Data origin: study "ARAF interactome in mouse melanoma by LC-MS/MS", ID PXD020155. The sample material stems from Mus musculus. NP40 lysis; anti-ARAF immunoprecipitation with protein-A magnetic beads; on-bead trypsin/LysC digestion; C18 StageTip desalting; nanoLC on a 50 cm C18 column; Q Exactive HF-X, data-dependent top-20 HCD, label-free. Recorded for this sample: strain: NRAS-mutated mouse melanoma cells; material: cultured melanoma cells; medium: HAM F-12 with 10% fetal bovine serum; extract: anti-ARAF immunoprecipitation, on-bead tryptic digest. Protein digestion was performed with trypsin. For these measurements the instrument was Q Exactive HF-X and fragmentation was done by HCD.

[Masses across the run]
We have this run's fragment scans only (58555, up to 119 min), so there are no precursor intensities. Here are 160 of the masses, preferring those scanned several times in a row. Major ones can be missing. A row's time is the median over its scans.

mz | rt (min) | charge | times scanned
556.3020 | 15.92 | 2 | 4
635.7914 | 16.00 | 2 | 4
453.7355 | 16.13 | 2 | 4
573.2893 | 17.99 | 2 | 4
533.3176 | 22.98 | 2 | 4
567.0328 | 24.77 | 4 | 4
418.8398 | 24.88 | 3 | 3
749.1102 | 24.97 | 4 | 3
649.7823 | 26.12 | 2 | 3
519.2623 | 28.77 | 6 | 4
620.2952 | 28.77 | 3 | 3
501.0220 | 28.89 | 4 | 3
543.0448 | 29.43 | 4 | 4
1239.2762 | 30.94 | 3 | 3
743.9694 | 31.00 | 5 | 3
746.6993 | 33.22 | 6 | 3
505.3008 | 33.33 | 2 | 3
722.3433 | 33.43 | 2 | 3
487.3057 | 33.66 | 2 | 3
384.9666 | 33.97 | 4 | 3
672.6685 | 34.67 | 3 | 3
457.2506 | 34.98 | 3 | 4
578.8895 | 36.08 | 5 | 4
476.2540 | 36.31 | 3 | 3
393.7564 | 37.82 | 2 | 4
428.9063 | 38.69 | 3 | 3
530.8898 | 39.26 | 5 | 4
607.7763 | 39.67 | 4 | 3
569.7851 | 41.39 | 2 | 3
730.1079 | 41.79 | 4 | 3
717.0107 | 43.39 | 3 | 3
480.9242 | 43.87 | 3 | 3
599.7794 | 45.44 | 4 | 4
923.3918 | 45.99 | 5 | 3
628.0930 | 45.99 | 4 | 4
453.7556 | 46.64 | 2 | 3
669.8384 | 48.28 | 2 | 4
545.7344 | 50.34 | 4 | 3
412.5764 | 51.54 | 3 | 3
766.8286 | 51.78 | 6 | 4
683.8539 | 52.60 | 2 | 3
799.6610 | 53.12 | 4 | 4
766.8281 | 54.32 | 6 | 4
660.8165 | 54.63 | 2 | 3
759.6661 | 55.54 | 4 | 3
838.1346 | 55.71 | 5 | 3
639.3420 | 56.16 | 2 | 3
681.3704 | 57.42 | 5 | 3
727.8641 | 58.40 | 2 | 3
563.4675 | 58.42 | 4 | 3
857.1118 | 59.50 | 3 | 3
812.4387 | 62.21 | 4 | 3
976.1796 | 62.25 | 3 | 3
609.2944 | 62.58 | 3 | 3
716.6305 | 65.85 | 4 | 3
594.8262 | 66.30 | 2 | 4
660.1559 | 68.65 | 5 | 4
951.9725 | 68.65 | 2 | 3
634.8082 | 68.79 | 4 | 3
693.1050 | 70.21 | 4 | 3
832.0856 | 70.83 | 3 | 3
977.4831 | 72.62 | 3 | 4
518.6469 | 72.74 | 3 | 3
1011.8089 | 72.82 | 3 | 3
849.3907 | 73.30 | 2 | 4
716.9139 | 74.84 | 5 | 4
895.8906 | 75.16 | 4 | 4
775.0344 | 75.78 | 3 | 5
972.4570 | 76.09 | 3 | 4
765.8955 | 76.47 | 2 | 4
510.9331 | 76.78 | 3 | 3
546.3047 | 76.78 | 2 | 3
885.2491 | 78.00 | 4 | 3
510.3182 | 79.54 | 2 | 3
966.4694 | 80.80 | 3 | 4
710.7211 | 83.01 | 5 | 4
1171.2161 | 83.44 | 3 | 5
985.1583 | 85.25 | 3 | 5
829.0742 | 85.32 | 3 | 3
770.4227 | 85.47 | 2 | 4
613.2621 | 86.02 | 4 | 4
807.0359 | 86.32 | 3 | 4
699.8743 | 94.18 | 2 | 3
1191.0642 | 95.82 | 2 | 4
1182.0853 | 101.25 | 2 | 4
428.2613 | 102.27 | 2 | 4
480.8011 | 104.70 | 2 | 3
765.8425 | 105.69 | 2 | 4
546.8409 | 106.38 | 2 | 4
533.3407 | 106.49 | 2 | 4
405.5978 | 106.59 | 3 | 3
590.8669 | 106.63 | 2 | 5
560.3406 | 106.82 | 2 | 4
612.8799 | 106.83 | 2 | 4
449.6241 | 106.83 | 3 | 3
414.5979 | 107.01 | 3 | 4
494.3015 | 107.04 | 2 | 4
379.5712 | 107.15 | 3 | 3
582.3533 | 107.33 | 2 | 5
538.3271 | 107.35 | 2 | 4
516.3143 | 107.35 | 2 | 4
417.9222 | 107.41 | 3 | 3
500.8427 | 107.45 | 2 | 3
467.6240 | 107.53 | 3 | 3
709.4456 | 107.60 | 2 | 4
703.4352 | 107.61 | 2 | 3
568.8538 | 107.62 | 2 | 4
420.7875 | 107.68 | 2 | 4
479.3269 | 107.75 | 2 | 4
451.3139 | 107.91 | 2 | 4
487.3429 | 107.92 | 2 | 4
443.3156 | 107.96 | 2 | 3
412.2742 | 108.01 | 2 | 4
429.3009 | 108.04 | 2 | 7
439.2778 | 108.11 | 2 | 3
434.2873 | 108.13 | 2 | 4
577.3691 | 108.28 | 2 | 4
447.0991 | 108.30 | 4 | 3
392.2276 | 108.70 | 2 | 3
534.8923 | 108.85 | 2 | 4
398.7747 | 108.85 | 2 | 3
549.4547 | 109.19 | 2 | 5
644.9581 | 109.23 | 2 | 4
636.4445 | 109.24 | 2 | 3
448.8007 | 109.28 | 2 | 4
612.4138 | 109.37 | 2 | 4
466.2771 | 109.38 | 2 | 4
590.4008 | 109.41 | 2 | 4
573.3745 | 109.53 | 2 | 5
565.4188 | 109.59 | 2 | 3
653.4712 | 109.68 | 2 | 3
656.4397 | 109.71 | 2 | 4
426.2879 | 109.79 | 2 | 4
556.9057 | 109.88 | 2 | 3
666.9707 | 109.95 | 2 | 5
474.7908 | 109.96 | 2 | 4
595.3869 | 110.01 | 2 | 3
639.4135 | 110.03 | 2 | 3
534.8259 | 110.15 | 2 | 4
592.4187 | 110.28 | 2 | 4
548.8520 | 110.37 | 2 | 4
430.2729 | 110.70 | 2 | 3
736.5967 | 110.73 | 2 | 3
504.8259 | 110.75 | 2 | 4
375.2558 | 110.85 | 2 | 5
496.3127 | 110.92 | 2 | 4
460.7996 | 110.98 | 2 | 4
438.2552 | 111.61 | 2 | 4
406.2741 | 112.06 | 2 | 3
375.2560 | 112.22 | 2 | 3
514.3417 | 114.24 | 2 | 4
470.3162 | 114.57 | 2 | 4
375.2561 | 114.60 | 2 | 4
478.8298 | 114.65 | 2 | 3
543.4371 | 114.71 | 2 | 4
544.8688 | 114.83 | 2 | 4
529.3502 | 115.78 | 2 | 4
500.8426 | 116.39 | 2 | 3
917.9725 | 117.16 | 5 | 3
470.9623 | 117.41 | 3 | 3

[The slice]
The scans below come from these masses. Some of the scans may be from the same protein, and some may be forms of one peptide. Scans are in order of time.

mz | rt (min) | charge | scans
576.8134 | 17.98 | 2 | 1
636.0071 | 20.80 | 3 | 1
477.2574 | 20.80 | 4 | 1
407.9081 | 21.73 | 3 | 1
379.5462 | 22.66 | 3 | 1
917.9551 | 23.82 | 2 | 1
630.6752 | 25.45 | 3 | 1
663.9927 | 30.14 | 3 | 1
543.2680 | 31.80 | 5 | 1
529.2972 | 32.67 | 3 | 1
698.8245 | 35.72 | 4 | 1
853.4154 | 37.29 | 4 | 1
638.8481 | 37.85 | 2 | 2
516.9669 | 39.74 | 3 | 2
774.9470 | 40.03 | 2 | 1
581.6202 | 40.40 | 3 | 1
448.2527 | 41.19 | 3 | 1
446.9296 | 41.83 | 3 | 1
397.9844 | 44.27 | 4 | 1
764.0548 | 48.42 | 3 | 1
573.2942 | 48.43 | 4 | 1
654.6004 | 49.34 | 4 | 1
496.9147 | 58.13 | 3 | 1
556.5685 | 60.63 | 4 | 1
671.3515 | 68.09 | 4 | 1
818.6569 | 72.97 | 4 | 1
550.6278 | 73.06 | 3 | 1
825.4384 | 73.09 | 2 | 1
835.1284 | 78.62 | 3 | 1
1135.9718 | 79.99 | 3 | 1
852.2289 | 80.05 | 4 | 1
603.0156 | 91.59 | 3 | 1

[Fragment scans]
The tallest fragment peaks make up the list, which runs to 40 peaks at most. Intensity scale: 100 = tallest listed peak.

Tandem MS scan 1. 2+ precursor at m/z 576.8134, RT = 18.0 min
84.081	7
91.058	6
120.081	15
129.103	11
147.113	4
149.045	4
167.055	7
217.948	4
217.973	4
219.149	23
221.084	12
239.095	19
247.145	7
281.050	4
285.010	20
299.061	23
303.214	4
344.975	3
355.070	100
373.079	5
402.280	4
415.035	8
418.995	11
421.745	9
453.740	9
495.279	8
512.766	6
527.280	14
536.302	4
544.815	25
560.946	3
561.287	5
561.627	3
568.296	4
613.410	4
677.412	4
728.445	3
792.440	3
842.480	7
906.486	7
Fragment matches: y_1+ 147.11 | y_2+ 303.21 | y_3+ 402.28 | y_5+ 677.41 | y_6+ 792.44 | y_7+ 906.49 | y_7++ 453.74 | y_8++ 527.28 | b_2+ 247.15 | y_1-H2O+ 129.10 | y_5-CH4SO+ 613.41 | y_6-CH4SO+ 728.45 | y_7-CH4SO+ 842.48 | y_7-CH4SO++ 421.75 | y_8-CH4SO++ 495.28 | a_2+ 219.15 | precursor-CH4SO++ 544.82 | precursor-NH3++ 568.30 | immonium K-NH3 84.08 | immonium F 120.08
Peptide call: VFNDM(+15.99)KVRK (confidence 99%)
Protein: Cofilin-1 (Cfl1, P18760) (or a close relative)

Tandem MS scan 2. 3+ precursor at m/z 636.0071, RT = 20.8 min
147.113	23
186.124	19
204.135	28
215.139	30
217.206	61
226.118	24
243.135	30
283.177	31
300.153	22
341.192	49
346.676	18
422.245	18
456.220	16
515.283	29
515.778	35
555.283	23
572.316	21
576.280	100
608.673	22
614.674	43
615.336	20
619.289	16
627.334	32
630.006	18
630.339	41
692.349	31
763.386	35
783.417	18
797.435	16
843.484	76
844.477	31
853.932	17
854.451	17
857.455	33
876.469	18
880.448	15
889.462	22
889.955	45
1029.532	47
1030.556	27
Fragment matches: y_1+ 147.11 | y_2+ 204.14 | y_3+ 341.19 | y_4+ 456.22 | y_5+ 555.28 | y_6+ 692.35 | y_6++ 346.68 | y_7+ 763.39 | y_8+ 876.47 | y_15++ 853.93 | y_16++ 889.46 | b_9+ 1030.56 | b_9++ 515.78 | b_10++ 572.32 | b_14++ 783.42 | b_16++ 880.45 | y_2-H2O+ 186.12 | precursor-CH4SO+++ 614.67 | precursor-H2O+++ 630.01 | precursor-NH3+++ 630.34
Peptide call: KANIRNM(+15.99)SVIAHVDHGK (confidence 99%)
Protein: Elongation factor 2 (Eef2, P58252)

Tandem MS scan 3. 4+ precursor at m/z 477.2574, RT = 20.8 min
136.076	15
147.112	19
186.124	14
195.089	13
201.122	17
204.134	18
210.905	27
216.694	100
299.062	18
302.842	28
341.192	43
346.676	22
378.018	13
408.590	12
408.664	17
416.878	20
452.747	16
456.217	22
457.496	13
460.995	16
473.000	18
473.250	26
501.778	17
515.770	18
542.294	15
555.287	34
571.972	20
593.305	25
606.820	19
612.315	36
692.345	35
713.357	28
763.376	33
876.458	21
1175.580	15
The same neutral mass as scan 2, in a different charge state and at about the same time. Shared peaks include scan 2's y_2+, y_3+, y_4+, y_5+, y_6+, y_6++, y_7+ and y_8+.
Fragment matches: y_1+ 147.11 | y_2+ 204.13 | y_3+ 341.19 | y_4+ 456.22 | y_5+ 555.29 | y_6+ 692.35 | y_6++ 346.68 | y_7+ 763.38 | y_8+ 876.46 | y_16+++ 593.31 | b_9++ 515.77 | y_2-H2O+ 186.12 | precursor-NH3++++ 473.00 | precursor-NH3++++ 13C 473.25
Peptide call: KANIRNM(+15.99)SVIAHVDHGK (confidence 99%)
Protein: Elongation factor 2 (Eef2, P58252)

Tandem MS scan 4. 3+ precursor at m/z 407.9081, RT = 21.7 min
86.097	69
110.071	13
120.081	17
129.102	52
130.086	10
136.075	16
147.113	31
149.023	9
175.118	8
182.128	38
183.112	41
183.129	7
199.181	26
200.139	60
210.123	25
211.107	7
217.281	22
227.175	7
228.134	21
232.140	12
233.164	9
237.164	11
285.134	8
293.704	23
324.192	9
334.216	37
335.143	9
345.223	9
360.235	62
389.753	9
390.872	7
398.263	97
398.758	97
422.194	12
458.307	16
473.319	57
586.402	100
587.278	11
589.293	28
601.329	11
Fragment matches: y_1+ 147.11 | y_5+ 586.40 | y_5++ 293.70 | b_2+ 285.13 | b_3+ 422.19 | y_1-H2O+ 129.10 | y_1-NH3+ 130.09 | immonium L/I 86.10 | immonium H 110.07 | immonium F 120.08
Peptide call: FHHLTPLKTK (confidence 90%)
Protein: YEATS domain-containing protein 2 (Yeats2, Q3TUF7)

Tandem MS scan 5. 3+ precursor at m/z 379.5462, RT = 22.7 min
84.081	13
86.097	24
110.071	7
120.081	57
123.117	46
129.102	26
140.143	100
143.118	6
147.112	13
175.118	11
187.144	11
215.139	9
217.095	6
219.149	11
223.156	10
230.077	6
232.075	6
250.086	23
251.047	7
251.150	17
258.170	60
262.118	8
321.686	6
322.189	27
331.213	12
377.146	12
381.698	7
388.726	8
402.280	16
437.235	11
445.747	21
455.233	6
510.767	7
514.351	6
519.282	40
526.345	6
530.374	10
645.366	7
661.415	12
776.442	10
Against scan 1, the neutral mass is about 16.00 Da lighter. Recurring here: that scan's y_1+ and y_3+. Moved by the same mass, divided by the ion's charge: that scan's y_5+ to 661.42, y_6+ to 776.44, y_7++ to 445.75, y_8++ to 519.28.
Fragment matches: y_1+ 147.11 | y_3+ 402.28 | y_4+ 530.37 | y_5+ 661.42 | y_5++ 331.21 | y_6+ 776.44 | y_6++ 388.73 | y_7++ 445.75 | y_8++ 519.28 | y_1-H2O+ 129.10 | y_7-NH3++ 437.24 | y_8-NH3++ 510.77 | a_2+ 219.15 | internal FND 377.15 | immonium K-NH3 84.08 | immonium F 120.08
Peptide call: VFNDMKVRK (confidence 99%)
Protein: Cofilin-1 (Cfl1, P18760) (or a close relative)

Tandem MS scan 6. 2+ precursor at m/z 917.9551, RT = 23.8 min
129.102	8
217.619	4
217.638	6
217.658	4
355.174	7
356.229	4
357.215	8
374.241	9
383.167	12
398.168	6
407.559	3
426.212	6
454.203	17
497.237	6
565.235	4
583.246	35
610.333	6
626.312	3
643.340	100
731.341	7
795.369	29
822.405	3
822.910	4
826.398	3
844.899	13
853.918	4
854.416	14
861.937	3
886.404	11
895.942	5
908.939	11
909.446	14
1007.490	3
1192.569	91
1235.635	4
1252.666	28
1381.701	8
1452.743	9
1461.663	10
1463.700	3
Fragment matches: y_3+ 374.24 | y_6+ 643.34 | y_12+ 1252.67 | y_13+ 1381.70 | y_14+ 1452.74 | b_4+ 383.17 | b_5+ 454.20 | b_6+ 583.25 | b_12+ 1192.57 | b_15+ 1461.66 | b_15++ 731.34 | b_16++ 795.37 | b_17++ 844.90 | y_1-H2O+ 129.10 | y_3-H2O+ 356.23 | y_3-NH3+ 357.22 | y_6-NH3+ 626.31 | y_12-NH3+ 1235.64 | b_6-H2O+ 565.24 | a_4+ 355.17 | a_5+ 426.21 | precursor-H2O++ 908.94 | precursor-NH3++ 909.45 | internal PGDQ 398.17 | internal PGDQV 497.24 | internal PLARGD 610.33
Peptide call: TGSHAEPLARGDPGDQVK (confidence 90%)
Protein: Constitutive coactivator of PPAR-gamma-like protein 1 (FAM120A, Q6A0A9)

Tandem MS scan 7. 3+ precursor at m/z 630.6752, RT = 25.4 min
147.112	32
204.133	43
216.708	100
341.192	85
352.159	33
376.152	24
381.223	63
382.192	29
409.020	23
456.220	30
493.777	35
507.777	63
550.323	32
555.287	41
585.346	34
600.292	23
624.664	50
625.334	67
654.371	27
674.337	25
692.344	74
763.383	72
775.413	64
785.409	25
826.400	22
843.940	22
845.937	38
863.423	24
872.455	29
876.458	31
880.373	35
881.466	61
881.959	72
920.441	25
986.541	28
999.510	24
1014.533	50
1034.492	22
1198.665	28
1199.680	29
Compared with scan 2, this peptide measures about 16.00 Da lighter. Recurring here: scan 2's y_1+, y_2+, y_3+, y_4+, y_5+, y_6+, y_7+ and y_8+. Moved by the same mass, divided by the ion's charge: scan 2's b_9++ to 507.78, b_14++ to 775.41, b_16++ to 872.46, y_15++ to 845.94, y_16++ to 881.47.
Fragment matches: y_1+ 147.11 | y_2+ 204.13 | y_3+ 341.19 | y_4+ 456.22 | y_5+ 555.29 | y_6+ 692.34 | y_7+ 763.38 | y_7++ 382.19 | y_8+ 876.46 | y_15++ 845.94 | y_16++ 881.47 | b_9+ 1014.53 | b_9++ 507.78 | b_11+ 1198.67 | b_14++ 775.41 | b_15++ 843.94 | b_16++ 872.46 | y_6-H2O+ 674.34 | precursor-H2O+++ 624.66 | internal HVD 352.16
Peptide call: KANIRNMSVIAHVDHGK (confidence 99%)
Protein: Elongation factor 2 (Eef2, P58252)

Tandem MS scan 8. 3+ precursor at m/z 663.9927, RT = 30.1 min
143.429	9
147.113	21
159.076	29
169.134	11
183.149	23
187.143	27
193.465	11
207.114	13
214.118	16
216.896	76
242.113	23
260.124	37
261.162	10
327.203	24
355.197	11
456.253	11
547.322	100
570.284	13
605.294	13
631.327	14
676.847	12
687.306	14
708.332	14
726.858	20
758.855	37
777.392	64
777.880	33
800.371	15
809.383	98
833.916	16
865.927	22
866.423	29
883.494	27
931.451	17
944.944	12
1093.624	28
Fragment matches: y_1+ 147.11 | y_7+ 931.45 | y_9++ 570.28 | y_11++ 708.33 | y_12++ 758.86 | y_13++ 809.38 | y_14++ 865.93 | y_16++ 944.94 | b_2+ 159.08 | b_3+ 260.12 | y_12-CH4SO++ 726.86 | y_13-H2O++ 800.37 | b_3-H2O+ 242.11 | b_4-H2O+ 355.20 | b_5-H2O+ 456.25 | y_14++ 13C 866.42
Peptide call: TGTITTFEHAHNM(+15.99)RVMK (confidence 50%) or TGTITTFEHAHNMRVM(+15.99)K (confidence 45%)
The doubt is over which residue is modified.
Protein: Elongation factor 2 (Eef2, P58252)

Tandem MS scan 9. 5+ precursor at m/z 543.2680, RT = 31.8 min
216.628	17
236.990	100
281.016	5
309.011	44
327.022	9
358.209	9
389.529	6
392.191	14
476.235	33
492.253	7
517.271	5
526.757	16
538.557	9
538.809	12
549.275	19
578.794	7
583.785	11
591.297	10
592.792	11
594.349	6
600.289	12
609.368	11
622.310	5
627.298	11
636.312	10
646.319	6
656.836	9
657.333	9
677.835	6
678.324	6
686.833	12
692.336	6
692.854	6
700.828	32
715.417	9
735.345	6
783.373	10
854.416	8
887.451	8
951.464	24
Fragment matches: y_4+ 517.27 | y_5+ 646.32 | y_6+ 783.37 | y_6++ 392.19 | y_7+ 854.42 | y_8+ 951.46 | y_8++ 476.24 | y_9++ 526.76 | y_10++ 600.29 | y_11++ 656.84 | b_9++ 492.25 | b_10++ 549.28 | b_11++ 592.79 | b_12++ 636.31 | b_13++ 700.83 | b_11-H2O++ 583.79 | b_12-H2O++ 627.30 | y_11++ 13C 657.33
Peptide call: RNSSPRSPTNSSEIFTPAHEENVR (confidence 99%)
Protein: Mapk-regulated corepressor-interacting protein 1 (Mcrip1, Q3UGS4)

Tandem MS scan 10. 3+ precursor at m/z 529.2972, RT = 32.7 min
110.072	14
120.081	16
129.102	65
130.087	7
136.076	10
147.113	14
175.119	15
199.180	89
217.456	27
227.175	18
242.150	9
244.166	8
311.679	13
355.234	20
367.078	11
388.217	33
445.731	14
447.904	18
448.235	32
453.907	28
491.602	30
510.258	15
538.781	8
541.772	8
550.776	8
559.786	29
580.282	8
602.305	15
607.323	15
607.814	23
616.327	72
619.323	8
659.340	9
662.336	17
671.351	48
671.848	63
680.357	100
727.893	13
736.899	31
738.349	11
Fragment matches: y_1+ 175.12 | y_6+ 619.32 | y_7++ 388.22 | y_8++ 445.73 | y_10++ 559.79 | y_11++ 616.33 | y_12++ 680.36 | y_12+++ 453.91 | y_13++ 736.90 | y_13+++ 491.60 | b_2+ 227.18 | b_3+ 355.23 | y_6-NH3+ 602.31 | y_10-H2O++ 550.78 | y_11-H2O++ 607.32 | y_11-NH3++ 607.81 | y_12-H2O++ 671.35 | y_12-NH3++ 671.85 | y_13-H2O++ 727.89 | a_2+ 199.18 | internal LQ 242.15
Peptide call: LLQLVEDRGSGRSR (confidence 99%)
Protein: Probable ATP-dependent RNA helicase DDX5 (Ddx5, Q61656)

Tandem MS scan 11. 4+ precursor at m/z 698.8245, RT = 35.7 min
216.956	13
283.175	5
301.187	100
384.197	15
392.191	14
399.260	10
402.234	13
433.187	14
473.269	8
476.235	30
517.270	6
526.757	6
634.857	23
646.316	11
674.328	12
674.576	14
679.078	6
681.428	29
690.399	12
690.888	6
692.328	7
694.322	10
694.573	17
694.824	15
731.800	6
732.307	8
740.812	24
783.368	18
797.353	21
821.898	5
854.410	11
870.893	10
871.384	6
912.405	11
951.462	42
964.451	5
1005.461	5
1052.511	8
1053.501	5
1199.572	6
Fragment matches: y_4+ 517.27 | y_5+ 646.32 | y_6+ 783.37 | y_6++ 392.19 | y_7+ 854.41 | y_8+ 951.46 | y_8++ 476.24 | y_9+ 1052.51 | y_9++ 526.76 | y_10+ 1199.57 | y_17++ 964.45 | b_7++ 433.19 | b_13++ 740.81 | b_14++ 797.35 | b_15++ 870.89 | b_18++ 1005.46 | b_7-H3PO4++ 384.20 | b_13-H2O++ 731.80 | b_13-NH3++ 732.31 | b_15-H3PO4++ 821.90 | b_16-H2O++ 912.41 | precursor-H3PO4++++ 674.33 | precursor-H2O++++ 694.32 | precursor-NH3++++ 694.57 | precursor-H3PO4++++ 13C 674.58 | precursor-NH3++++ 13C 694.82
Peptide call: RNSSPRS(+79.97)PTNSSEIFTPAHEENVR (confidence 50%) or RNSS(+79.97)PRSPTNSSEIFTPAHEENVR (confidence 30%) or RNS(+79.97)SPRSPTNSSEIFTPAHEENVR (confidence 10%)
The doubt is over which residue is modified.
Protein: Mapk-regulated corepressor-interacting protein 1 (Mcrip1, Q3UGS4)

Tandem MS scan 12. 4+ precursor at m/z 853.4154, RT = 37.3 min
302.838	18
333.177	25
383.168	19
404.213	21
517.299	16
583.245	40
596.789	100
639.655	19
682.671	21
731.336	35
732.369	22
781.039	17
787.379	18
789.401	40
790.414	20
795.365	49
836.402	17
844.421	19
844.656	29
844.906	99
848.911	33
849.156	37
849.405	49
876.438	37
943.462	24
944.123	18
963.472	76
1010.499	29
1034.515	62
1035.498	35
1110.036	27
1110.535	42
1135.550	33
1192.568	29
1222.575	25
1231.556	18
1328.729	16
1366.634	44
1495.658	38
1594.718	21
Compared with scan 6, this peptide measures about 1575.74 Da heavier. Recurring here: that scan's b_4+, b_6+, b_12+, b_15++, b_16++ and b_17++.
Fragment matches: y_3+ 333.18 | y_4+ 404.21 | y_5+ 517.30 | y_8+ 789.40 | y_9+ 876.44 | y_10+ 963.47 | y_11+ 1034.52 | y_12+ 1135.55 | y_13+ 1222.58 | y_15+ 1366.63 | y_16+ 1495.66 | y_23++ 1110.04 | y_29+++ 943.46 | b_4+ 383.17 | b_6+ 583.25 | b_12+ 1192.57 | b_12++ 596.79 | b_15++ 731.34 | b_16++ 795.37 | b_17++ 844.91 | b_17-NH3++ 836.40 | precursor-H2O++++ 848.91 | precursor-NH3++++ 849.16 | precursor-NH3++++ 13C 849.41 | y_23++ 13C 1110.54
Peptide call: TGSHAEPLARGDPGDQVKVEGSSTASSGSQLAEGK (confidence 99%)
Protein: Constitutive coactivator of PPAR-gamma-like protein 1 (FAM120A, Q6A0A9)

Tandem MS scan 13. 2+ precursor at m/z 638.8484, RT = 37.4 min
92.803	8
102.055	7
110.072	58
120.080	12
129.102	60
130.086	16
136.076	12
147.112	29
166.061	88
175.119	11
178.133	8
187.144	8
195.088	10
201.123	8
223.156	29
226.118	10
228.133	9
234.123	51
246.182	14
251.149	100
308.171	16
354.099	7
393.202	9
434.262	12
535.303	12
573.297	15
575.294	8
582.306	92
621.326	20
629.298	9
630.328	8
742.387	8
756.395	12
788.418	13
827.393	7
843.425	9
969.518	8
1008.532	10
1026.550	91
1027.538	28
Fragment matches: y_1+ 147.11 | y_2+ 246.18 | y_4+ 434.26 | y_5+ 535.30 | y_9+ 969.52 | y_10+ 1026.55 | y_11++ 582.31 | b_2+ 251.15 | b_3+ 308.17 | b_6+ 629.30 | b_7+ 742.39 | b_8+ 843.43 | y_1-H2O+ 129.10 | y_1-NH3+ 130.09 | y_10-H2O+ 1008.53 | y_11-H2O++ 573.30 | a_2+ 223.16 | precursor-NH3++ 630.33 | internal HG 195.09 | internal TV 201.12 | immonium H 110.07 | immonium F 120.08
Peptide call: IHGSSFLTSTVK (confidence 99%)
Protein: YEATS domain-containing protein 2 (Yeats2, Q3TUF7)

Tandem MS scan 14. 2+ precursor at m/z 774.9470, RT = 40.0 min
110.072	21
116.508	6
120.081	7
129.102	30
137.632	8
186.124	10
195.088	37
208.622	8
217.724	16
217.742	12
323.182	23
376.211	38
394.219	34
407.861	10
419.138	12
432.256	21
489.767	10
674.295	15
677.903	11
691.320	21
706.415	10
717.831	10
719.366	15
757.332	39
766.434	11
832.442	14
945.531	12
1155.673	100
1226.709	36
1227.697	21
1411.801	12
Fragment matches: y_4+ 432.26 | y_7+ 719.37 | y_8+ 832.44 | y_9+ 945.53 | y_11+ 1155.67 | y_12+ 1226.71 | y_13++ 677.90 | y_14++ 706.42 | b_2+ 195.09 | b_3+ 323.18 | b_4+ 394.22 | b_4-H2O+ 376.21 | precursor-NH3++ 766.43 | internal GK 186.12 | immonium H 110.07
Peptide call: HGKAPILIATDVASR (confidence 99%)
Protein: Probable ATP-dependent RNA helicase DDX5 (Ddx5, Q61656)

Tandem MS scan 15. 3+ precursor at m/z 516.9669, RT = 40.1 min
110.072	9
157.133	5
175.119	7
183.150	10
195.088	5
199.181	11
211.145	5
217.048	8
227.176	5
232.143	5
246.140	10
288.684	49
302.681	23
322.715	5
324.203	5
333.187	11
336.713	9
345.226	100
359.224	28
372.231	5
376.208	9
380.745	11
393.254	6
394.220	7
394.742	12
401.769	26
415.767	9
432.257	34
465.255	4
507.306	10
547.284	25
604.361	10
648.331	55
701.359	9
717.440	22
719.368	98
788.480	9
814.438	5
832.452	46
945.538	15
Same neutral mass as scan 14, at another charge and at about the same time. The peaks in common include that scan's b_2+, b_4+, y_4+, y_7+, y_8+ and y_9+.
Fragment matches: y_1+ 175.12 | y_3+ 333.19 | y_4+ 432.26 | y_5+ 547.28 | y_6+ 648.33 | y_7+ 719.37 | y_8+ 832.45 | y_9+ 945.54 | b_2+ 195.09 | b_4+ 394.22 | b_5++ 246.14 | b_6+ 604.36 | b_6++ 302.68 | b_7+ 717.44 | b_7++ 359.22 | b_8++ 415.77 | y_7-H2O+ 701.36 | y_8-H2O+ 814.44 | b_4-H2O+ 376.21 | internal PI-CO 183.15 | internal IL-CO 199.18 | internal PI 211.15 | internal IL 227.18 | immonium H 110.07
Peptide call: HGKAPILIATDVASR (confidence 99%)
Protein: Probable ATP-dependent RNA helicase DDX5 (Ddx5, Q61656)

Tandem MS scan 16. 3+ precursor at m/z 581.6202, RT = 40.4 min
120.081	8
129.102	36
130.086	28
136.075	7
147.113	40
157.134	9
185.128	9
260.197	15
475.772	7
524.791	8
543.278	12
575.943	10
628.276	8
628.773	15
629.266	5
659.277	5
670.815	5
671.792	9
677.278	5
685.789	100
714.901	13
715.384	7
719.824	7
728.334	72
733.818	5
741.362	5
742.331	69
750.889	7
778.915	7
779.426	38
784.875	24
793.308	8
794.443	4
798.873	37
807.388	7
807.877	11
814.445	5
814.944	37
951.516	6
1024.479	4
Fragment matches: y_1+ 147.11 | y_2+ 260.20 | y_7+ 794.44 | y_8++ 475.77 | y_13+++ 543.28 | b_6+ 793.31 | b_10++ 628.77 | b_11++ 685.79 | b_12++ 742.33 | b_13++ 798.87 | y_1-H2O+ 129.10 | y_1-NH3+ 130.09 | b_11-NH3++ 677.28 | b_12-NH3++ 733.82 | precursor-NH3+++ 575.94 | immonium Y 136.08
Peptide call: DRENYDRGYSNLLK (confidence 90%)
Protein: Probable ATP-dependent RNA helicase DDX5 (Ddx5, Q61656)

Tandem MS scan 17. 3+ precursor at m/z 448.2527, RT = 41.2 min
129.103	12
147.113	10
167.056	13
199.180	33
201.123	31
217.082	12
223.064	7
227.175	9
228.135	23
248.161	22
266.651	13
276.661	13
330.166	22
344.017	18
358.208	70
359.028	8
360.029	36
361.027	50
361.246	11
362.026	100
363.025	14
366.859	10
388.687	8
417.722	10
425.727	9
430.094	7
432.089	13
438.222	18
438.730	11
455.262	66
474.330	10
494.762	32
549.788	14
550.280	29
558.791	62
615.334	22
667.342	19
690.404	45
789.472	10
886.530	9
Relative to scan 10, the neutral mass is about 243.13 Da lighter. The peaks in common include that scan's b_2+. Shifted by that mass, divided by the ion's charge: scan 10's y_7++ to 266.65 (y_5++ here), y_10++ to 438.22 (y_8++ here), y_11++ to 494.76 (y_9++ here), y_12++ to 558.79 (y_10++ here), y_13++ to 615.33 (y_11++ here).
Fragment matches: y_5++ 266.65 | y_7++ 388.69 | y_8++ 438.22 | y_9++ 494.76 | y_10++ 558.79 | y_11++ 615.33 | b_2+ 227.18 | y_10-H2O++ 549.79 | y_10-NH3++ 550.28 | a_2+ 199.18
Peptide call: LLQLVEDRGSGR (confidence 99%)
Protein: Probable ATP-dependent RNA helicase DDX5 (Ddx5, Q61656)

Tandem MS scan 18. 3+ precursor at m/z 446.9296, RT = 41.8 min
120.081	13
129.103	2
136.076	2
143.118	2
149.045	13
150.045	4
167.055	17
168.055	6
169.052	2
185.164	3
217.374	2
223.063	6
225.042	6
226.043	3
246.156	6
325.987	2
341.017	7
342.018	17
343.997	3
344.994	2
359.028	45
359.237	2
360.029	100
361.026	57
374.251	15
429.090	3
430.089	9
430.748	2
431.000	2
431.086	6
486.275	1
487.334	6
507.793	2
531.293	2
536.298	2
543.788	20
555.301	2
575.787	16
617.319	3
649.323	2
Fragment matches: y_9-NH3++ 555.30 | a_2+ 185.16
Peptide call: VLQEILEKNPR (confidence 60%) or another sequence or form (confidence 40%)
Protein: YEATS domain-containing protein 2 (Yeats2, Q3TUF7), if the peptide is right

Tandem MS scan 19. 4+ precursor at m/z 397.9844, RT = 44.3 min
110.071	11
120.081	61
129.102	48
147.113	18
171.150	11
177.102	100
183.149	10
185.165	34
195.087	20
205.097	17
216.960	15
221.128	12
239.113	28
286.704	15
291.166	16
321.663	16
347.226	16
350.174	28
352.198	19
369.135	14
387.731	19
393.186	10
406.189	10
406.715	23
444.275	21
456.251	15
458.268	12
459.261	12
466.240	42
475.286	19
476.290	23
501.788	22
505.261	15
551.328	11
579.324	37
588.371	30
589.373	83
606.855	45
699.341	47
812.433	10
Fragment matches: y_4++ 286.70 | y_6++ 387.73 | y_7++ 444.28 | y_8++ 501.79 | y_10++ 606.86 | a_2+ 221.13 | immonium F 120.08
Peptide call: TFKPIDLSDLKRR (confidence 90%)
Protein: Mapk-regulated corepressor-interacting protein 1 (Mcrip1, Q3UGS4)

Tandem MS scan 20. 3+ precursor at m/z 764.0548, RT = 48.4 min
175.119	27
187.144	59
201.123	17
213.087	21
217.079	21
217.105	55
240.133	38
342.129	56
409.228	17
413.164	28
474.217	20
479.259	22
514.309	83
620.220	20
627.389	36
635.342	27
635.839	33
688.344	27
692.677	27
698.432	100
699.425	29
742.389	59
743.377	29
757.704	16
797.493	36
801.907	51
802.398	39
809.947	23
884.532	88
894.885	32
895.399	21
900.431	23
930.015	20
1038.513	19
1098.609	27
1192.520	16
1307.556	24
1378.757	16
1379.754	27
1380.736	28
Fragment matches: y_1+ 175.12 | y_4+ 514.31 | y_5+ 627.39 | y_6+ 698.43 | y_7+ 797.49 | y_8+ 884.53 | y_10+ 1098.61 | y_14++ 801.91 | y_18++ 1038.51 | y_18+++ 692.68 | b_6+ 688.34 | b_8+ 900.43 | b_10+ 1192.52 | b_11+ 1307.56 | a_2+ 187.14 | internal DP 213.09 | internal TD 217.08 | internal KETD 474.22 | internal PDYED 620.22
Peptide call: TIKETDPDYEDVSVALPNKR (confidence 99%)
Protein: YEATS domain-containing protein 2 (Yeats2, Q3TUF7)

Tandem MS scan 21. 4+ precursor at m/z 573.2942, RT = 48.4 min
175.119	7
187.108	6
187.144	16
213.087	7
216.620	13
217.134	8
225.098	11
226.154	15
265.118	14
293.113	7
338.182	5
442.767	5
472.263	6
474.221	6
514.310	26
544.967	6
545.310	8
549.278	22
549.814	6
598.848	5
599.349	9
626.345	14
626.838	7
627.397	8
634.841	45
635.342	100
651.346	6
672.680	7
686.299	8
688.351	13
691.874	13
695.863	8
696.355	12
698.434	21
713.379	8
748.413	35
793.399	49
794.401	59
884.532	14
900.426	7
Same neutral mass as scan 20, in a different charge state and at about the same time. Shared peaks include scan 20's b_6+, b_8+, y_1+, y_4+, y_5+, y_6+ and y_8+.
Fragment matches: y_1+ 175.12 | y_4+ 514.31 | y_5+ 627.40 | y_6+ 698.43 | y_8+ 884.53 | y_8++ 442.77 | y_10++ 549.81 | y_12++ 695.86 | b_6+ 688.35 | b_8+ 900.43 | y_14-NH3++ 793.40 | a_2+ 187.14 | internal KETD 474.22
Peptide call: TIKETDPDYEDVSVALPNKR (confidence 90%)
Protein: YEATS domain-containing protein 2 (Yeats2, Q3TUF7)

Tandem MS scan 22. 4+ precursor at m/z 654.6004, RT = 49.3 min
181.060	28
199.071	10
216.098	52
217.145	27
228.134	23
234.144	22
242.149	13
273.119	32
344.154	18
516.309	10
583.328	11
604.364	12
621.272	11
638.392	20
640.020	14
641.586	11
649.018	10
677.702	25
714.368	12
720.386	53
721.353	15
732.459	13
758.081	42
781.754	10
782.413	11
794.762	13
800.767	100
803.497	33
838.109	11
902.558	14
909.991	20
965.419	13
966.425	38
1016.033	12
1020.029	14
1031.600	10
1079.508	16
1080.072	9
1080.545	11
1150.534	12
Fragment matches: y_2+ 234.14 | y_5+ 604.36 | y_6+ 732.46 | y_7+ 803.50 | y_8+ 902.56 | y_9+ 1031.60 | y_9++ 516.31 | y_19++ 1016.03 | y_19+++ 677.70 | y_20++ 1080.07 | y_20+++ 720.39 | y_21+++ 758.08 | y_22+++ 781.75 | y_23+++ 800.77 | b_2+ 216.10 | b_3+ 273.12 | b_4+ 344.15 | b_21+++ 714.37 | b_23+++ 794.76 | b_2-NH3+ 199.07 | internal IQ 242.15
Peptide call: SQGAIQGRPPYAASAEEVAKELKSK (confidence 99%)
Protein: Constitutive coactivator of PPAR-gamma-like protein 1 (FAM120A, Q6A0A9)

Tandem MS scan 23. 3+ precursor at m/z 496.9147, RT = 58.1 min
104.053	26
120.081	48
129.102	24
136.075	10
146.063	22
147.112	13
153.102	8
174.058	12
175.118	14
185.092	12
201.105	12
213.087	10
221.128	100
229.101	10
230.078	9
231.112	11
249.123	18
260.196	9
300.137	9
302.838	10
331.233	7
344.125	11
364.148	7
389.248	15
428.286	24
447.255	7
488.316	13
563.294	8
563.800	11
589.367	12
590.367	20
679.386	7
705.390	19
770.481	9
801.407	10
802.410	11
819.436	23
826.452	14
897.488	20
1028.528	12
Fragment matches: y_1+ 147.11 | y_2+ 260.20 | y_3+ 331.23 | y_4+ 428.29 | y_6+ 679.39 | y_7+ 826.45 | y_8+ 897.49 | y_9+ 1028.53 | y_10++ 563.29 | b_2+ 249.12 | b_3+ 364.15 | y_1-H2O+ 129.10 | b_2-H2O+ 231.11 | a_2+ 221.13 | internal DP-CO 185.09 | internal PM-CO 201.11 | internal DP 213.09 | internal PM 229.10 | internal PMA 300.14 | internal DPM 344.13 | immonium M 104.05 | immonium F 120.08 | y_10++ 13C 563.80
Peptide call: TFDPMAFNHPAIK (confidence 99%)
Protein: YEATS domain-containing protein 2 (Yeats2, Q3TUF7)

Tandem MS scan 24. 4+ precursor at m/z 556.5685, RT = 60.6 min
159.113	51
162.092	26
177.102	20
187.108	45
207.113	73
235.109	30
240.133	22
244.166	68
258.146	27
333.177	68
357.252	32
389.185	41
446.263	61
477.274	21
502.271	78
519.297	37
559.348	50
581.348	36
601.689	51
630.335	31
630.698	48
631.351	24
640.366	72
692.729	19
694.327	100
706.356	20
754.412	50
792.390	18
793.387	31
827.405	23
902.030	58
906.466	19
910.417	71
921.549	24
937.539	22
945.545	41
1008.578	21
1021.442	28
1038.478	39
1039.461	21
Fragment matches: y_2+ 244.17 | y_3+ 357.25 | y_6+ 640.37 | y_7+ 754.41 | y_9++ 477.27 | y_17++ 902.03 | y_17+++ 601.69 | y_18++ 945.55 | y_18+++ 630.70 | y_20+++ 692.73 | b_2+ 235.11 | a_2+ 207.11
Peptide call: FSVSPVVRVAVEAKNPADLPK (confidence 90%)
Protein: Elongation factor 2 (Eef2, P58252)

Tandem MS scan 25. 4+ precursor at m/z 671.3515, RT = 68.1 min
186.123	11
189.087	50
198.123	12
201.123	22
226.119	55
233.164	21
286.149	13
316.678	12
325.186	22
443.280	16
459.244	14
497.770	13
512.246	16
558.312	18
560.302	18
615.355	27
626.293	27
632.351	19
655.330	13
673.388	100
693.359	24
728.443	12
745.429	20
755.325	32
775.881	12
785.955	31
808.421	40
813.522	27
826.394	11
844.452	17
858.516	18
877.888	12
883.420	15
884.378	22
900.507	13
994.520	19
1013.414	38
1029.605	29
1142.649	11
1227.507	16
Fragment matches: y_7+ 813.52 | y_9+ 1029.61 | y_11++ 615.36 | y_13++ 728.44 | y_14++ 785.96 | b_2+ 286.15 | b_4+ 512.25 | b_5+ 626.29 | b_6+ 755.33 | b_7+ 884.38 | b_8+ 1013.41 | b_10+ 1227.51
Peptide call: REPENEEEVDILSLSEPLKTNIK (confidence 99%)
Protein: YEATS domain-containing protein 2 (Yeats2, Q3TUF7)

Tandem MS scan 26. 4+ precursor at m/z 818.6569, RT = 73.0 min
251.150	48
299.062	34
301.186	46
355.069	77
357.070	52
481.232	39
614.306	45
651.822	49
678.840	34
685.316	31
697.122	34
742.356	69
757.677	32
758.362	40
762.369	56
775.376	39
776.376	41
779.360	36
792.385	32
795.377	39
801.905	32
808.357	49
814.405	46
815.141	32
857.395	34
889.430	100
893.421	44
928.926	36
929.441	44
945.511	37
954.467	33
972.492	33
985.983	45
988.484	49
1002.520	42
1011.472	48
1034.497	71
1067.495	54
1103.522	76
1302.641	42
Fragment matches: y_5+ 614.31 | y_6+ 742.36 | y_7+ 889.43 | y_8+ 988.48 | y_9+ 1103.52 | y_11+ 1302.64 | y_11++ 651.82 | y_25+++ 972.49 | y_27+++ 1034.50 | b_9+ 1002.52 | b_14++ 779.36 | b_16++ 893.42 | b_17++ 928.93 | y_14-H2O++ 792.39 | b_7-NH3+ 758.36 | precursor-NH3++++ 814.41 | internal IH 251.15
Peptide call: AVADYVRNIHDTSDLDAIAKDVFQHSQSR (confidence 90%)
Protein: Constitutive coactivator of PPAR-gamma-like protein 1 (FAM120A, Q6A0A9)

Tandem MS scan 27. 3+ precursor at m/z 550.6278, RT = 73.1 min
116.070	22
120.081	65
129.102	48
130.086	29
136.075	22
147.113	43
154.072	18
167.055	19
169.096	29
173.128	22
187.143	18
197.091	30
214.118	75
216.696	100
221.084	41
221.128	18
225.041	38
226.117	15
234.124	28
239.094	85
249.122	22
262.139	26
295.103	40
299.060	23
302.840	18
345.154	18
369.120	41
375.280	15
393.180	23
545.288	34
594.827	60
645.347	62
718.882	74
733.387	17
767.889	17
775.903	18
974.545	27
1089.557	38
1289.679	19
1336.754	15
Fragment matches: y_1+ 147.11 | y_2+ 262.14 | y_3+ 393.18 | y_3++ 197.09 | y_8+ 974.55 | y_9++ 545.29 | y_10++ 594.83 | y_11+ 1289.68 | y_11++ 645.35 | y_12++ 718.88 | y_13++ 775.90 | b_2+ 214.12 | y_1-H2O+ 129.10 | y_1-NH3+ 130.09 | internal FT-CO 221.13 | internal FT 249.12 | immonium F 120.08
Peptide call: VNFTVDQIRAIMDK (confidence 99%)
Protein: Elongation factor 2 (Eef2, P58252)

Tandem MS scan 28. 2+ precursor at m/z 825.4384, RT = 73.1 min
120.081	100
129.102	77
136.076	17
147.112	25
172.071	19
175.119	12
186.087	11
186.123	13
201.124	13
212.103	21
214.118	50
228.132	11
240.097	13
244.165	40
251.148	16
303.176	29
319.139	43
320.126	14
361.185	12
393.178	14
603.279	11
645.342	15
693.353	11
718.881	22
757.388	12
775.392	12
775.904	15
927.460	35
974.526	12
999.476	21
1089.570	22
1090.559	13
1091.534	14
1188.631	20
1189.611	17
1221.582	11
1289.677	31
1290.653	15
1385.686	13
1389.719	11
The same neutral mass as scan 27, at another charge and at about the same time. Shared peaks include scan 27's b_2+, y_1+, y_3+, y_8+, y_11+, y_11++, y_12++ and y_13++.
Fragment matches: y_1+ 147.11 | y_3+ 393.18 | y_8+ 974.53 | y_9+ 1089.57 | y_10+ 1188.63 | y_11+ 1289.68 | y_11++ 645.34 | y_12++ 718.88 | y_13++ 775.90 | b_2+ 214.12 | b_3+ 361.19 | y_1-H2O+ 129.10 | a_2+ 186.12 | immonium F 120.08
Peptide call: VNFTVDQIRAIMDK (confidence 99%)
Protein: Elongation factor 2 (Eef2, P58252)

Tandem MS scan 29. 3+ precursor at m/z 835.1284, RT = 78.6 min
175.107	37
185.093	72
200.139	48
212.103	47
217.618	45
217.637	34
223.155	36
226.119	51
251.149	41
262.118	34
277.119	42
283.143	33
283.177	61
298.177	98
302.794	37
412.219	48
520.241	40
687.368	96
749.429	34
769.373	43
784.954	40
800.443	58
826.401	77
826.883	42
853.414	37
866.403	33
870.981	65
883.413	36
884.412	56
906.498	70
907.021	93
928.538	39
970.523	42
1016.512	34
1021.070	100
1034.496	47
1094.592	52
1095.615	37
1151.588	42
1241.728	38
Fragment matches: y_6+ 687.37 | y_7+ 800.44 | y_8+ 928.54 | y_11+ 1241.73 | y_14++ 749.43 | y_15++ 784.95 | y_17++ 870.98 | y_18++ 906.50 | y_19++ 970.52 | y_20++ 1021.07 | y_21++ 1094.59 | b_2-H2O+ 185.09 | b_3-H2O+ 298.18 | a_2+ 175.11
Peptide call: TTLFTQAATAGQASLLKLPDNTLK (confidence 90%)
Protein: YEATS domain-containing protein 2 (Yeats2, Q3TUF7)

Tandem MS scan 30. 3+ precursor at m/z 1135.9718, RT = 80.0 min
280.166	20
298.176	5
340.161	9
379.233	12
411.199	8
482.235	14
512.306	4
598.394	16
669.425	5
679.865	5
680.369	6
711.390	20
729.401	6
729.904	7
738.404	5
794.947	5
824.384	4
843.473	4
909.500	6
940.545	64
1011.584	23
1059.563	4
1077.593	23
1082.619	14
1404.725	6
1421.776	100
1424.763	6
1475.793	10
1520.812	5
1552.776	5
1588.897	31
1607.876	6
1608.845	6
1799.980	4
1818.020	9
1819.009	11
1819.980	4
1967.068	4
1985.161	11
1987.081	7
Fragment matches: y_6+ 598.39 | y_7+ 669.43 | y_10+ 940.55 | y_11+ 1011.58 | y_12+ 1082.62 | y_15+ 1421.78 | y_15++ 711.39 | y_17+ 1607.88 | y_19+ 1818.02 | y_19++ 909.50 | b_10+ 1077.59 | b_14+ 1475.79 | b_14++ 738.40 | b_15+ 1588.90 | b_15++ 794.95 | b_16++ 843.47 | b_19+ 1985.16 | y_15-NH3+ 1404.73 | y_19-H2O+ 1799.98 | b_10-H2O+ 1059.56 | b_13-H2O++ 679.87 | b_13-NH3++ 680.37 | b_14-H2O++ 729.40 | b_14-NH3++ 729.90 | internal PIS-H2O 280.17 | internal PIS 298.18 | internal PNQ 340.16 | internal PNQA 411.20 | internal PNQAA 482.24 | internal PTTVL 512.31 | y_19+ 13C 1819.01
Peptide call: VVQSFSTSKLPTTVLPISVPNQAAPSSAPVAIAK (confidence 90%)
Protein: YEATS domain-containing protein 2 (Yeats2, Q3TUF7)

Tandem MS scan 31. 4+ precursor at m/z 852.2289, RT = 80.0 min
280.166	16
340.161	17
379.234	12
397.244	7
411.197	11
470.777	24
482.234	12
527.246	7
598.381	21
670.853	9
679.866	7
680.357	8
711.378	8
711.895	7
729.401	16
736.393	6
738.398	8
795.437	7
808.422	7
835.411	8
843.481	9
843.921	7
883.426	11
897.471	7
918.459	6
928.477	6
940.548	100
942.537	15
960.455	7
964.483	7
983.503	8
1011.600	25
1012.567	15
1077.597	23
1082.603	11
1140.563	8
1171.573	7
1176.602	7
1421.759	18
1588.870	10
Same neutral mass as scan 30, in a different charge state and at about the same time. Shared peaks include scan 30's b_10+, b_14++, b_15+, y_6+, y_10+, y_12+, y_15+ and y_15++.
Fragment matches: y_6+ 598.38 | y_9+ 843.48 | y_10+ 940.55 | y_10++ 470.78 | y_12+ 1082.60 | y_15+ 1421.76 | y_15++ 711.38 | b_9+ 964.48 | b_10+ 1077.60 | b_14++ 738.40 | b_15+ 1588.87 | y_17-H2O++ 795.44 | b_13-H2O++ 679.87 | b_13-NH3++ 680.36 | b_14-H2O++ 729.40
Peptide call: VVQSFSTSKLPTTVLPISVPNQAAPSSAPVAIAK (confidence 90%)
Protein: YEATS domain-containing protein 2 (Yeats2, Q3TUF7)

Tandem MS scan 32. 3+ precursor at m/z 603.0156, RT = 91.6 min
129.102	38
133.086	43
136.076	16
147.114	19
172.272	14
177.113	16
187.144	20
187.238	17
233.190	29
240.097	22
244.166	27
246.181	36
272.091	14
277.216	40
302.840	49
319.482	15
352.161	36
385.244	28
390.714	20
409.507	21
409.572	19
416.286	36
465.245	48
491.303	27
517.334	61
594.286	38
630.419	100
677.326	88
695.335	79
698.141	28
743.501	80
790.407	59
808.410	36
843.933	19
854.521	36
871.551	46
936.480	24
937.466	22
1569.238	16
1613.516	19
Fragment matches: y_1+ 147.11 | y_2+ 246.18 | y_4+ 416.29 | y_5+ 517.33 | y_6+ 630.42 | y_7+ 743.50 | y_8+ 871.55 | b_3+ 352.16 | b_4+ 465.25 | b_5+ 594.29 | b_6+ 695.34 | b_7+ 808.41 | b_8+ 936.48 | y_1-H2O+ 129.10 | y_9-H2O++ 491.30 | b_6-H2O+ 677.33 | b_7-H2O+ 790.41 | internal LTAV 385.24
Peptide call: VDHLETIQQLLTAVVK (confidence 99%)
Protein: YEATS domain-containing protein 2 (Yeats2, Q3TUF7)

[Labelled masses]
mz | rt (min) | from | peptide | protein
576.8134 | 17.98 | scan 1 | VFNDM(+15.99)KVRK | Cfl1 (or a close relative)
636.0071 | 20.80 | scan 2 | KANIRNM(+15.99)SVIAHVDHGK | Eef2
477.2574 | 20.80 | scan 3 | KANIRNM(+15.99)SVIAHVDHGK | Eef2
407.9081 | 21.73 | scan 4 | FHHLTPLKTK | Yeats2
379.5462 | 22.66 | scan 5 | VFNDMKVRK | Cfl1 (or a close relative)
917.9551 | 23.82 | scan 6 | TGSHAEPLARGDPGDQVK | FAM120A
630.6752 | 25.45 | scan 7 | KANIRNMSVIAHVDHGK | Eef2
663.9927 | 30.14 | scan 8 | TGTITTFEHAHNM(+15.99)RVMK (site uncertain) | Eef2
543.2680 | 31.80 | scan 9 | RNSSPRSPTNSSEIFTPAHEENVR | Mcrip1
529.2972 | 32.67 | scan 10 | LLQLVEDRGSGRSR | Ddx5
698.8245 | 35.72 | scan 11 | RNSSPRS(+79.97)PTNSSEIFTPAHEENVR (site uncertain) | Mcrip1
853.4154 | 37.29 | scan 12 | TGSHAEPLARGDPGDQVKVEGSSTASSGSQLAEGK | FAM120A
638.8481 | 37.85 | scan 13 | IHGSSFLTSTVK | Yeats2
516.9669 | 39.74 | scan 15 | HGKAPILIATDVASR | Ddx5
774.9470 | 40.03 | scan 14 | HGKAPILIATDVASR | Ddx5
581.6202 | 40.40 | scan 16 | DRENYDRGYSNLLK | Ddx5
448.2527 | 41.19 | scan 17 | LLQLVEDRGSGR | Ddx5
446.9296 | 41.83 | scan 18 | VLQEILEKNPR (uncertain) | Yeats2, if the peptide is right
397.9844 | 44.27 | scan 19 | TFKPIDLSDLKRR | Mcrip1
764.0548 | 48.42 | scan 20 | TIKETDPDYEDVSVALPNKR | Yeats2
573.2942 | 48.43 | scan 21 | TIKETDPDYEDVSVALPNKR | Yeats2
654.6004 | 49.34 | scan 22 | SQGAIQGRPPYAASAEEVAKELKSK | FAM120A
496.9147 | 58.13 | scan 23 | TFDPMAFNHPAIK | Yeats2
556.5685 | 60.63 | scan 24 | FSVSPVVRVAVEAKNPADLPK | Eef2
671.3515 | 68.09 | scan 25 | REPENEEEVDILSLSEPLKTNIK | Yeats2
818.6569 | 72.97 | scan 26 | AVADYVRNIHDTSDLDAIAKDVFQHSQSR | FAM120A
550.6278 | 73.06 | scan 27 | VNFTVDQIRAIMDK | Eef2
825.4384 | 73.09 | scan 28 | VNFTVDQIRAIMDK | Eef2
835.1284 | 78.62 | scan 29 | TTLFTQAATAGQASLLKLPDNTLK | Yeats2
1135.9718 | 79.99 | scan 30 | VVQSFSTSKLPTTVLPISVPNQAAPSSAPVAIAK | Yeats2
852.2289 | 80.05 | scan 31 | VVQSFSTSKLPTTVLPISVPNQAAPSSAPVAIAK | Yeats2
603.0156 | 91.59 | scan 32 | VDHLETIQQLLTAVVK | Yeats2

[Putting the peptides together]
- Scans 2, 3, 7, 8, 24, 27 and 28: 4 peptides of Elongation factor 2 (Eef2, P58252). These scans cover residues 2-32 and 482-519 of its 858 residues.
- Scans 4, 13, 20, 21, 23, 25, 29, 30, 31 and 32: 8 peptides of YEATS domain-containing protein 2 (Yeats2, Q3TUF7). These scans cover residues 7-26, 101-113, 539-550, 892-915, 1060-1093, 1129-1144, 1200-1209 and 1271-1293 of its 1407 residues. Scan 18 may belong here too.
- Scans 6, 12, 22 and 26: 4 peptides of Constitutive coactivator of PPAR-gamma-like protein 1 (FAM120A, Q6A0A9). These scans cover residues 285-313, 483-517 and 1008-1032 of its 1112 residues.
- Scans 9, 11 and 19: 2 peptides of Mapk-regulated corepressor-interacting protein 1 (Mcrip1, Q3UGS4). These scans cover residues 15-38 and 77-89 of its 97 residues.
- Scans 10, 14, 15, 16 and 17: 4 peptides of Probable ATP-dependent RNA helicase DDX5 (Ddx5, Q61656). These scans cover residues 389-403, 471-484 and 510-523 of its 614 residues.